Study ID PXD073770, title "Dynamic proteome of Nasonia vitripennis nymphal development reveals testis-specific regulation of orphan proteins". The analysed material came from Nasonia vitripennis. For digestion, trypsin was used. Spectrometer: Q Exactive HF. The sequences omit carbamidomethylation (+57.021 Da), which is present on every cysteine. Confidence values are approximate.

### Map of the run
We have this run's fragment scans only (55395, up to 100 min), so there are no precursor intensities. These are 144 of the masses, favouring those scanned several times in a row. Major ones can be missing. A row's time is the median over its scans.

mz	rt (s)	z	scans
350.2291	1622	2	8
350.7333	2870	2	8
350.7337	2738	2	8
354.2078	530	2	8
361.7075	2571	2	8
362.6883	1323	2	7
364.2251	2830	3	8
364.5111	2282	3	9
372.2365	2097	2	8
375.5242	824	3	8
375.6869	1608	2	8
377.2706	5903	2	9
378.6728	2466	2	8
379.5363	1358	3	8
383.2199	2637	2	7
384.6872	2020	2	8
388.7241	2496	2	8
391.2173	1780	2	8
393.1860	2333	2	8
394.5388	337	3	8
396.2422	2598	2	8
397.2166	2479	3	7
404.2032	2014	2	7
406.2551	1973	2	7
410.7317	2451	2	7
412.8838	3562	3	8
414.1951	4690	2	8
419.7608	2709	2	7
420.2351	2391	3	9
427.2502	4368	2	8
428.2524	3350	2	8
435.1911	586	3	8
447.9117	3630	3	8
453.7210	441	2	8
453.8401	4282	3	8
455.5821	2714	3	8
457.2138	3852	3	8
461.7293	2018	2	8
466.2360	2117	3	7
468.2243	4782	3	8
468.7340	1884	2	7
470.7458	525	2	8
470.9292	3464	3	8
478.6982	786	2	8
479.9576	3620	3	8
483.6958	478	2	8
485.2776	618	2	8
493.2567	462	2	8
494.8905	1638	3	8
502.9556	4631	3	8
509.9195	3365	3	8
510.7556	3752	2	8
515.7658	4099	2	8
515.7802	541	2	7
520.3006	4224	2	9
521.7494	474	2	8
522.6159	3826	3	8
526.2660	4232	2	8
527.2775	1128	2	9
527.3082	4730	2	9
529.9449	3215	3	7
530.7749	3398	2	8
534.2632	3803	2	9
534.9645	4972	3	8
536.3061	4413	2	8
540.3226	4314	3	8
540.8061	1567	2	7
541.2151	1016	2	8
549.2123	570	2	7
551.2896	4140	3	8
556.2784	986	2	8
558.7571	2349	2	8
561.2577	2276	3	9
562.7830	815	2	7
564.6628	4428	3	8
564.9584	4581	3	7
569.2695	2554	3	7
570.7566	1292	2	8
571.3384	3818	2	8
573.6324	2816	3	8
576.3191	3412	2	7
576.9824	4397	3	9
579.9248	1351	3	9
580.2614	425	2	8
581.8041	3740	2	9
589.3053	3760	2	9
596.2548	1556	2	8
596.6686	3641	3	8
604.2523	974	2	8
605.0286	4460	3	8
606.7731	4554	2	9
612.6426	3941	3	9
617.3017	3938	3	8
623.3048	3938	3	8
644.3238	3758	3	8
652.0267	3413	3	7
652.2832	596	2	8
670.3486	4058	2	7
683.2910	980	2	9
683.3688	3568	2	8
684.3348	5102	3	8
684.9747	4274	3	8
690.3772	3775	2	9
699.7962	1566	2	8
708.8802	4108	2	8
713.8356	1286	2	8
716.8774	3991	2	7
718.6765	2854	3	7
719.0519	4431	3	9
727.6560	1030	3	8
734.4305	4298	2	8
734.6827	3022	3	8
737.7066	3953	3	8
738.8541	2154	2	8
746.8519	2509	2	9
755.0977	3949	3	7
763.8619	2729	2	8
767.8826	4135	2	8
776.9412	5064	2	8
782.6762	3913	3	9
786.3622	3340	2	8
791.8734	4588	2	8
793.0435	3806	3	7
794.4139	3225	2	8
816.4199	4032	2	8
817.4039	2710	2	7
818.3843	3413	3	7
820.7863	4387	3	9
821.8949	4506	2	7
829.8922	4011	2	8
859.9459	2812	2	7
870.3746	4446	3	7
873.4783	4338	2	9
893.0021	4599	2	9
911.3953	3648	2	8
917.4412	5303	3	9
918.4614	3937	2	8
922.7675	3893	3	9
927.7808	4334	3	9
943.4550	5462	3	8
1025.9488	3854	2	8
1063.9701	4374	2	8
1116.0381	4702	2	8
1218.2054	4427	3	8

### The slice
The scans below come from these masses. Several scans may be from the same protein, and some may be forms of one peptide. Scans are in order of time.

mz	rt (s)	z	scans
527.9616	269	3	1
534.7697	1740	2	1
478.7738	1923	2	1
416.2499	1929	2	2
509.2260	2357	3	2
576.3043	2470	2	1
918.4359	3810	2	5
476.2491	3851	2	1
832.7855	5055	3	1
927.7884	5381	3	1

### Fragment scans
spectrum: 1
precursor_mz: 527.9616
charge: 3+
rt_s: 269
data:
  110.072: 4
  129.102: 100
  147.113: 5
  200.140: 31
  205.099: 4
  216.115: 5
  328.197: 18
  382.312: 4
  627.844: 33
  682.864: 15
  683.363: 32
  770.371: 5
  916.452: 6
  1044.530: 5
Peak assignments: {"129.102": "y1-H2O", "147.113": "y1", "200.140": "b2", "328.197": "b3", "627.844": "y10²⁺", "682.864": "y11-H2O²⁺", "683.363": "y11-NH3²⁺", "770.371": "y6-NH3", "916.452": "y7", "1044.530": "y8"}
Assignment: AKQPLKEQQQQQK, probability 90%
Source protein: Eukaryotic translation initiation factor 5 (A0A7M7QHD9)

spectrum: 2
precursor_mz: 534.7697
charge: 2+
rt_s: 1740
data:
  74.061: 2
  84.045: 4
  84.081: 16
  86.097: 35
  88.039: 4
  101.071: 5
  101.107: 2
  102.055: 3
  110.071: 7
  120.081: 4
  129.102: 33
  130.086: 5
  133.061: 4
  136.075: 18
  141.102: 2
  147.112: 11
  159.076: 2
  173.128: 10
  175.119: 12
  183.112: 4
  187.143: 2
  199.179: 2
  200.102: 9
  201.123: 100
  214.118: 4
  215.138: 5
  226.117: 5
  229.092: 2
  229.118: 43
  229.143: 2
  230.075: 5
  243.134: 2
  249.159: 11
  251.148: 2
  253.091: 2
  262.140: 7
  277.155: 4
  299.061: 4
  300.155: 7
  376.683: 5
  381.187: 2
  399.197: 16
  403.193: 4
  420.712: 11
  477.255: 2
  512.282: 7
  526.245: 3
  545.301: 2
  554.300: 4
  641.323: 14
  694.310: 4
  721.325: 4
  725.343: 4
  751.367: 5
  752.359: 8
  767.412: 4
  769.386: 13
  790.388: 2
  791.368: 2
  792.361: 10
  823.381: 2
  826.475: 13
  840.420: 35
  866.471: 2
Peak assignments: {"84.045": "immonium E-H2O", "84.081": "immonium K-NH3", "86.097": "immonium L/I", "88.039": "a1", "101.071": "immonium Q", "101.107": "immonium K", "102.055": "immonium E", "110.071": "immonium H", "129.102": "y1-H2O", "130.086": "y1-NH3", "147.112": "y1", "200.102": "internal AQ", "201.123": "a2", "215.138": "internal EI-CO", "229.118": "b2", "243.134": "internal EI", "251.148": "internal IH", "253.091": "internal HD", "262.140": "y2", "300.155": "b3", "376.683": "y6-NH3²⁺", "381.187": "y3-H2O", "399.197": "y3", "420.712": "y7²⁺", "477.255": "y8²⁺", "512.282": "y4", "641.323": "y5", "751.367": "y6-H2O", "752.359": "y6-NH3", "769.386": "y6", "840.420": "y7"}
Assignment: DLAQEIHDK, probability 99%
Source protein: Eukaryotic translation initiation factor 5 (A0A7M7QHD9)

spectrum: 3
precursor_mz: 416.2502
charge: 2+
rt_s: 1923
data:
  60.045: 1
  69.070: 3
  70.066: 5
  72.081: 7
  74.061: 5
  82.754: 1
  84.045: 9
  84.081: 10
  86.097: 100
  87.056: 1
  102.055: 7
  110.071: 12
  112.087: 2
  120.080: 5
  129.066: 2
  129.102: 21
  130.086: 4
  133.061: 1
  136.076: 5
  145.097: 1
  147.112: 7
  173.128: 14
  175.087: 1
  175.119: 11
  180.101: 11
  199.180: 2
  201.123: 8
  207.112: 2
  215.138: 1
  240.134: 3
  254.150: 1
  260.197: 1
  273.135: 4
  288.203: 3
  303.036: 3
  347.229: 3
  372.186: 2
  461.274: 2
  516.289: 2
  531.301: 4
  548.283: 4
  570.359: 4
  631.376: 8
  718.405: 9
Peak assignments: {"60.045": "immonium S", "84.081": "immonium K-NH3", "86.097": "immonium L/I", "87.056": "immonium N", "129.102": "y1-H2O", "130.086": "y1-NH3", "147.112": "y1", "173.128": "a2", "201.123": "b2", "240.134": "b3-H2O", "260.197": "y2", "347.229": "y3", "372.186": "internal SGIN", "461.274": "y4", "631.376": "y6", "718.405": "y7"}
Assignment: ISGINSLK, probability 99%
Source protein: Dynein axonemal light chain 1 (A0A7M7TDH8)

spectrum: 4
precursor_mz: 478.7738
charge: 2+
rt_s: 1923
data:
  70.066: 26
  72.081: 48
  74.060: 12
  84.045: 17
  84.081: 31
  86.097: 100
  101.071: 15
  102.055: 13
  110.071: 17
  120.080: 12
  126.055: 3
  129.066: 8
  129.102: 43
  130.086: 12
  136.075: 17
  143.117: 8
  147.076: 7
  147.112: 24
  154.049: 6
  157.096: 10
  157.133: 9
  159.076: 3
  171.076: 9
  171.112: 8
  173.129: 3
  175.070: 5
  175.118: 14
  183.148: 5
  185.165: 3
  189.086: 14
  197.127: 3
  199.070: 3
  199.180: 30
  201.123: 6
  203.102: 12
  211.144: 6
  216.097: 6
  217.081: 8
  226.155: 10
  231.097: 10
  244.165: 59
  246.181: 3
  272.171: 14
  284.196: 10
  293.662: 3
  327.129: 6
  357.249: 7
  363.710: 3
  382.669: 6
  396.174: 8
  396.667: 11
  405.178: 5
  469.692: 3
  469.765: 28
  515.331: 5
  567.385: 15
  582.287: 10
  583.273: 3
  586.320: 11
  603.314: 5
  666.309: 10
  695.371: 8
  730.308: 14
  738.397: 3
Peak assignments: {"70.066": "immonium P", "84.045": "immonium Q-NH3", "84.081": "immonium K-NH3", "86.097": "immonium L/I", "101.071": "a1", "129.102": "y1-H2O", "130.086": "y1-NH3", "147.112": "y1", "199.070": "b2-NH3", "216.097": "b2", "226.155": "y2-H2O", "244.165": "y2", "284.196": "y5²⁺", "357.249": "y3", "469.765": "prec-H2O²⁺", "567.385": "y5", "582.287": "b6-H2O", "583.273": "b6-NH3", "695.371": "b7-H2O"}
Assignment: QSSSPLLPK, probability 99%
Source protein: LRRCT domain-containing protein (100115101, A0A7M7G9L7)

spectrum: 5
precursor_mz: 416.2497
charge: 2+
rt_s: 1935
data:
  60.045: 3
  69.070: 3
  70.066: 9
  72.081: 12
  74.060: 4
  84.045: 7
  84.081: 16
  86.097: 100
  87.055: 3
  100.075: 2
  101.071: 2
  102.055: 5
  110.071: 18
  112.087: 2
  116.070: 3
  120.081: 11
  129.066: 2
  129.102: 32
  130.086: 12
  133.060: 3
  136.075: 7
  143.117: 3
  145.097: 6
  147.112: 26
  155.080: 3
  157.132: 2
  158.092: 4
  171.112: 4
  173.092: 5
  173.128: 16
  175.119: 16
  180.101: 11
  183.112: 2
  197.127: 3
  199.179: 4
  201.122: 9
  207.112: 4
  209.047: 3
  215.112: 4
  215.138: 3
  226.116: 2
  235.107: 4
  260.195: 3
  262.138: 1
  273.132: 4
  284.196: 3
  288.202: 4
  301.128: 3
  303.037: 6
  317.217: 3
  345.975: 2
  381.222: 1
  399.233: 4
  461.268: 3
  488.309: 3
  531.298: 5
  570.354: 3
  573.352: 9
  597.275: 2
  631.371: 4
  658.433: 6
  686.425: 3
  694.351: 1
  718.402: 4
The same precursor as scan 3 and at about the same time. Shared peaks include scan 3's b2, y1, y2, y4, y6 and y7.
Peak assignments: {"60.045": "immonium S", "84.081": "immonium K-NH3", "86.097": "immonium L/I", "87.055": "immonium N", "129.102": "y1-H2O", "130.086": "y1-NH3", "147.112": "y1", "173.128": "a2", "183.112": "b2-H2O", "201.122": "b2", "260.195": "y2", "461.268": "y4", "631.371": "y6", "718.402": "y7"}
Assignment: ISGINSLK, probability 95%
Source protein: Dynein axonemal light chain 1 (A0A7M7TDH8)

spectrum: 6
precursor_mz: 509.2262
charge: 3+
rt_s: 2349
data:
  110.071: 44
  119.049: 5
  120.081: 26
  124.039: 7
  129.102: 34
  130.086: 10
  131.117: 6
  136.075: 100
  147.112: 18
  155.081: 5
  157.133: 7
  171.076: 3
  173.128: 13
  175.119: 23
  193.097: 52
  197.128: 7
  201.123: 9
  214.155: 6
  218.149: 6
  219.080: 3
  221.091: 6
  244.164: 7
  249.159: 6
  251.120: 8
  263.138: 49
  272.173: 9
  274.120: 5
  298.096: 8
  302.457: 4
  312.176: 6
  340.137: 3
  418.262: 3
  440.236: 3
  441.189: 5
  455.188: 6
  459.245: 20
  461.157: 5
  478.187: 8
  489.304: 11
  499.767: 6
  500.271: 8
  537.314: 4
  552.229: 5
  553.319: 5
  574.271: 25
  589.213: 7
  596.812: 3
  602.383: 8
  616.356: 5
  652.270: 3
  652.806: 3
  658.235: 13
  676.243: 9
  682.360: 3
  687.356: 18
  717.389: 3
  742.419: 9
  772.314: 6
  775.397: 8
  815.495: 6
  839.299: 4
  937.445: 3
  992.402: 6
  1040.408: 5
Peak assignments: {"110.071": "immonium H", "120.081": "immonium F", "136.075": "immonium Y", "175.119": "y1", "298.096": "b2", "312.176": "y2", "459.245": "y3", "461.157": "b3", "574.271": "y4", "589.213": "b4", "658.235": "b5-H2O", "676.243": "b5", "687.356": "y5", "839.299": "b6", "937.445": "y7"}
Assignment: HCYQSYLDFHR, probability 99%
Source protein: Cytochrome c oxidase subunit (100115654, A0A7M6URZ4)

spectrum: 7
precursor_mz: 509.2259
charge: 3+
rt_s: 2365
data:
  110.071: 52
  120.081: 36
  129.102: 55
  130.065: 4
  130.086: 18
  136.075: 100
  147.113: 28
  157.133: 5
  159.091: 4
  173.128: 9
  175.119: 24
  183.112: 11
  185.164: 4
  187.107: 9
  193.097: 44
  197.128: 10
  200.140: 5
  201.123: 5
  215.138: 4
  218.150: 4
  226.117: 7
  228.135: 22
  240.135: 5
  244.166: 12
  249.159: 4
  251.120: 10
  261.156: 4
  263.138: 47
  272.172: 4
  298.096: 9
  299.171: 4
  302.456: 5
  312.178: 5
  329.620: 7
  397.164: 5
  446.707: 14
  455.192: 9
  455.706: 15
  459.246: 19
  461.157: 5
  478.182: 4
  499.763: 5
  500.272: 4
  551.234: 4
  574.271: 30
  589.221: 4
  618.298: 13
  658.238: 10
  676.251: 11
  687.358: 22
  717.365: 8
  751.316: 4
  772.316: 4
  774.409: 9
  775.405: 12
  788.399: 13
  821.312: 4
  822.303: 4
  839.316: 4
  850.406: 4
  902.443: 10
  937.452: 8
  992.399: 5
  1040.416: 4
Same precursor as scan 6 and at about the same time. The peaks in common include scan 6's b5, b6, y1, y2, y3, y4, y5 and y7.
Peak assignments: {"110.071": "immonium H", "120.081": "immonium F", "136.075": "immonium Y", "175.119": "y1", "298.096": "b2", "312.178": "y2", "329.620": "b5-H2O²⁺", "459.246": "y3", "461.157": "b3", "574.271": "y4", "589.221": "b4", "658.238": "b5-H2O", "676.251": "b5", "687.358": "y5", "821.312": "b6-H2O", "839.316": "b6", "937.452": "y7"}
Assignment: HCYQSYLDFHR, probability 99%
Source protein: Cytochrome c oxidase subunit (100115654, A0A7M6URZ4)

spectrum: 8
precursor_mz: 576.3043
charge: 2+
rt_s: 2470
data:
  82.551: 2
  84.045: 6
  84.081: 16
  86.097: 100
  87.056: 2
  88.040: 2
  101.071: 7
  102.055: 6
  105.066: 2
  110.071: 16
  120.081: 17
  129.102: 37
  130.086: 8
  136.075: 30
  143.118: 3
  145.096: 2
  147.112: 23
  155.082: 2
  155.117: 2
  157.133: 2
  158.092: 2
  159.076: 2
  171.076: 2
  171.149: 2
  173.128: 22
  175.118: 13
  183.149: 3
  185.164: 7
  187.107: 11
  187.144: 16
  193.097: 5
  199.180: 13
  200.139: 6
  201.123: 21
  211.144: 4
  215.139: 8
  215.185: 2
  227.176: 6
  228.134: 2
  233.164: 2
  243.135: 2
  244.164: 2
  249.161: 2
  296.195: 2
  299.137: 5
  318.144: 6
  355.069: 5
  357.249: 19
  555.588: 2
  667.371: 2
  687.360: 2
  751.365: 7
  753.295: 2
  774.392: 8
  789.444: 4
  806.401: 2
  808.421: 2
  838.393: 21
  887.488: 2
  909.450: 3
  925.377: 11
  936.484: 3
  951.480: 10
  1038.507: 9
Peak assignments: {"84.045": "immonium E-H2O", "84.081": "immonium K-NH3", "86.097": "immonium L/I", "87.056": "immonium N", "102.055": "immonium E", "129.102": "y1-H2O", "130.086": "y1-NH3", "147.112": "y1", "173.128": "a2", "201.123": "b2", "296.195": "b3-H2O", "751.365": "y6", "774.392": "y7-CH4SO", "838.393": "y7", "951.480": "y8", "1038.507": "y9"}
Assignment: LSLSTNM(+15.99)IEK, probability 75%; else something else, probability 25%
Source protein: Dynein axonemal light chain 1 (A0A7M7TDH8), if the peptide is right

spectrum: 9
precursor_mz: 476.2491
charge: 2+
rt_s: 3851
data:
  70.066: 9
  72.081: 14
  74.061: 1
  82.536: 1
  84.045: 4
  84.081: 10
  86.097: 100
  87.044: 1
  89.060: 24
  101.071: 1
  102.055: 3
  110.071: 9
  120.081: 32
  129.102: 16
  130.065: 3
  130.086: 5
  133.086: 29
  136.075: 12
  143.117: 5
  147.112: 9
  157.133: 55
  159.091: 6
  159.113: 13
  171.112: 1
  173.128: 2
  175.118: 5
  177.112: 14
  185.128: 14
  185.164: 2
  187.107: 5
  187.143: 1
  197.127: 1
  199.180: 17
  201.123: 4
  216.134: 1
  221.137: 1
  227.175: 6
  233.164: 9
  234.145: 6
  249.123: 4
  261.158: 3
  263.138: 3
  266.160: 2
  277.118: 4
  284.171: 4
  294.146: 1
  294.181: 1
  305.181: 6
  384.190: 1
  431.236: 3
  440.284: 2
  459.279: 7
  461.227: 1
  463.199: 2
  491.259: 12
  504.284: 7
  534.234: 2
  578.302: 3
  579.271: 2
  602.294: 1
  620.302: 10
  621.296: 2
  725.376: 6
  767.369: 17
Peak assignments: {"84.045": "immonium E-H2O", "84.081": "immonium K-NH3", "86.097": "immonium L/I", "102.055": "immonium E", "120.081": "immonium F", "129.102": "y1-H2O", "130.086": "y1-NH3", "147.112": "y1", "157.133": "a2", "159.091": "immonium W", "185.128": "b2", "216.134": "y2-H2O", "233.164": "internal LF-CO", "234.145": "y2", "249.123": "internal FE-CO", "261.158": "internal LF", "277.118": "internal FE", "305.181": "y3", "384.190": "y6²⁺", "463.199": "internal FEW", "491.259": "y4", "534.234": "internal FEWA", "602.294": "y5-H2O", "620.302": "y5", "767.369": "y6"}
Assignment: ALFEWASK, probability 99%
Source protein: Eukaryotic translation initiation factor 5 (A0A7M7QHD9)

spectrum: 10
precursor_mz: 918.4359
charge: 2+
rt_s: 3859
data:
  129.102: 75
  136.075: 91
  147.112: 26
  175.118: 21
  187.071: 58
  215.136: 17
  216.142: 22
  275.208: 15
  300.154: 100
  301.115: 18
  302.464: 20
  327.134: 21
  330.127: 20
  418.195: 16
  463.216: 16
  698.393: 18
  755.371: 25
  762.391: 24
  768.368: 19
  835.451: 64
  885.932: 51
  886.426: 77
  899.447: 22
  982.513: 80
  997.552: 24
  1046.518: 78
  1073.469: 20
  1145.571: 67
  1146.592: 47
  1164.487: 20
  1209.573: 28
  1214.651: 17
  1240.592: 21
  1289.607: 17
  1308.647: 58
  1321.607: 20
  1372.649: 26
Peak assignments: nothing assigned
Assignment: no confident match
Seems to contain ions of: GELYYYFHQQLM(+15.99)AR/2 at m/z 917.93, with y1 175.118, b2 187.071, b3 300.154, b4 463.216, y6 762.391, y7 899.447, y8 1046.518, b8 1073.469, y10 1372.649

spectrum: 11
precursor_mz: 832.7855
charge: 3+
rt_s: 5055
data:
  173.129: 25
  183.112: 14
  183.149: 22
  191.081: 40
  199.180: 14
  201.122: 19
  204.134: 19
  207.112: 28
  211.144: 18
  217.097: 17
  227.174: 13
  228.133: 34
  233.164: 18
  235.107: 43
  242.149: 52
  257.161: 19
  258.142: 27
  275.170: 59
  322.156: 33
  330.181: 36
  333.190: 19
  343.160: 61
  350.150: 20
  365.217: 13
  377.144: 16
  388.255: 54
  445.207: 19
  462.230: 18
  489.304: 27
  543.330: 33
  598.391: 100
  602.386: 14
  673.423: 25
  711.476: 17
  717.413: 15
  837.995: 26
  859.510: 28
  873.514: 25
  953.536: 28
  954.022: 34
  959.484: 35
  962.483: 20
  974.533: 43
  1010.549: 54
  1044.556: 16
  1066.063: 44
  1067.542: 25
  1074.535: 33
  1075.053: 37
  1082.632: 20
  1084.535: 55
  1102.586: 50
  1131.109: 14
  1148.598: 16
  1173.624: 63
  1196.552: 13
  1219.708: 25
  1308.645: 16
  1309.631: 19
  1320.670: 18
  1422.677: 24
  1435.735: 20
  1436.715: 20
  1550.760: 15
Peak assignments: {"207.112": "a2", "217.097": "b2-H2O", "235.107": "b2", "257.161": "y2-H2O", "258.142": "y2-NH3", "275.170": "y2", "330.181": "b3-H2O", "388.255": "y3", "598.391": "y5", "711.476": "y6", "717.413": "y12²⁺", "837.995": "y14²⁺", "873.514": "y15²⁺", "953.536": "y16²⁺", "1010.549": "y17²⁺", "1066.063": "y18-NH3²⁺", "1082.632": "y9", "1102.586": "b19-NH3²⁺", "1131.109": "y19²⁺", "1219.708": "y10"}
Assignment: FSLQNCALQTLHEELLPIIQK picked at isotope +1, probability 99%
Source protein: LRRCT domain-containing protein (100115101, A0A7M7G9L7)

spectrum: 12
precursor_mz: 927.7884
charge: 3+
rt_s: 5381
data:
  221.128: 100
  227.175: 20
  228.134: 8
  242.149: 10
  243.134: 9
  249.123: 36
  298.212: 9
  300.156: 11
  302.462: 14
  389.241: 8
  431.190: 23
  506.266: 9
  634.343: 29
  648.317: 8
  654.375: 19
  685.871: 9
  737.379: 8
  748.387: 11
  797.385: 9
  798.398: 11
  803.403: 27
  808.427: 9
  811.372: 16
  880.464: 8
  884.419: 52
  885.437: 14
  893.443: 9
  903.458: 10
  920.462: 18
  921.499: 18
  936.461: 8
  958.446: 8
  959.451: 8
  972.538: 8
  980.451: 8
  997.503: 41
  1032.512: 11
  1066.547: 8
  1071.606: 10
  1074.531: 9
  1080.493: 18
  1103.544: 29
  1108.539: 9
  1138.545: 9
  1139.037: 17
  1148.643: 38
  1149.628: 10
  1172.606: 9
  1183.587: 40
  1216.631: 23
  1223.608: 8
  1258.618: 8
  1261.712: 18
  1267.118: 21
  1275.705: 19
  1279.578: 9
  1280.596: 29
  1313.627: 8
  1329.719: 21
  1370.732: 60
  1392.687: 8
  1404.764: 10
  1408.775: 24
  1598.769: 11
Peak assignments: {"221.128": "a2", "228.134": "internal AVG", "249.123": "b2", "300.156": "internal GLE", "389.241": "y3", "506.266": "b5", "797.385": "y6", "884.419": "y7", "959.451": "b10-H2O", "980.451": "y16-NH3²⁺", "997.503": "y8", "1074.531": "b19²⁺", "1138.545": "y19²⁺", "1139.037": "y19²⁺+i", "1183.587": "y9", "1223.608": "y21²⁺", "1258.618": "y22-NH3²⁺", "1267.118": "y22²⁺", "1598.769": "b15"}
Assignment: TFSGLEAVGDHLEELWISYNMIEK, probability 90%
Source protein: Dynein axonemal light chain 1 (A0A7M7TDH8)

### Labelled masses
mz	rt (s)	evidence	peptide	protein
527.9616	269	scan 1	AKQPLKEQQQQQK	Eukaryotic translation initiation factor 5 (A0A7M7QHD9)
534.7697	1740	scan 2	DLAQEIHDK	Eukaryotic translation initiation factor 5 (A0A7M7QHD9)
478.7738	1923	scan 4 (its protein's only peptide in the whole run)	QSSSPLLPK	LRRCT domain-containing protein (A0A7M7G9L7) (rests on one peptide)
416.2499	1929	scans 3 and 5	ISGINSLK	Dynein axonemal light chain 1 (A0A7M7TDH8)
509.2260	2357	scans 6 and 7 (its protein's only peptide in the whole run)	HCYQSYLDFHR	Cytochrome c oxidase subunit (A0A7M6URZ4) (rests on one peptide)
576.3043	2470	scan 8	LSLSTNM(+15.99)IEK (uncertain)	Dynein axonemal light chain 1 (A0A7M7TDH8), if the peptide is right
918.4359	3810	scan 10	unknown	-
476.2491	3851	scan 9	ALFEWASK	Eukaryotic translation initiation factor 5 (A0A7M7QHD9)
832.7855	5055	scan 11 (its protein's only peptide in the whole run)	FSLQNCALQTLHEELLPIIQK picked at isotope +1	LRRCT domain-containing protein (A0A7M7G9L7) (rests on one peptide)
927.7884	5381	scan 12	TFSGLEAVGDHLEELWISYNMIEK	Dynein axonemal light chain 1 (A0A7M7TDH8)

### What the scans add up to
- Scans 1, 2 and 9: 3 peptides of Eukaryotic translation initiation factor 5 (A0A7M7QHD9). These scans cover residues 358-365, 374-382 and 415-427 of its 450 residues.
- Scans 3, 5 and 12: 2 peptides of Dynein axonemal light chain 1 (A0A7M7TDH8). These scans cover residues 594-601 and 615-638 of its 722 residues. Scan 8 may belong here too.
- Scans 4 and 11: 2 peptides of LRRCT domain-containing protein (100115101, A0A7M7G9L7). These scans cover residues 282-290 and 294-314 of its 457 residues.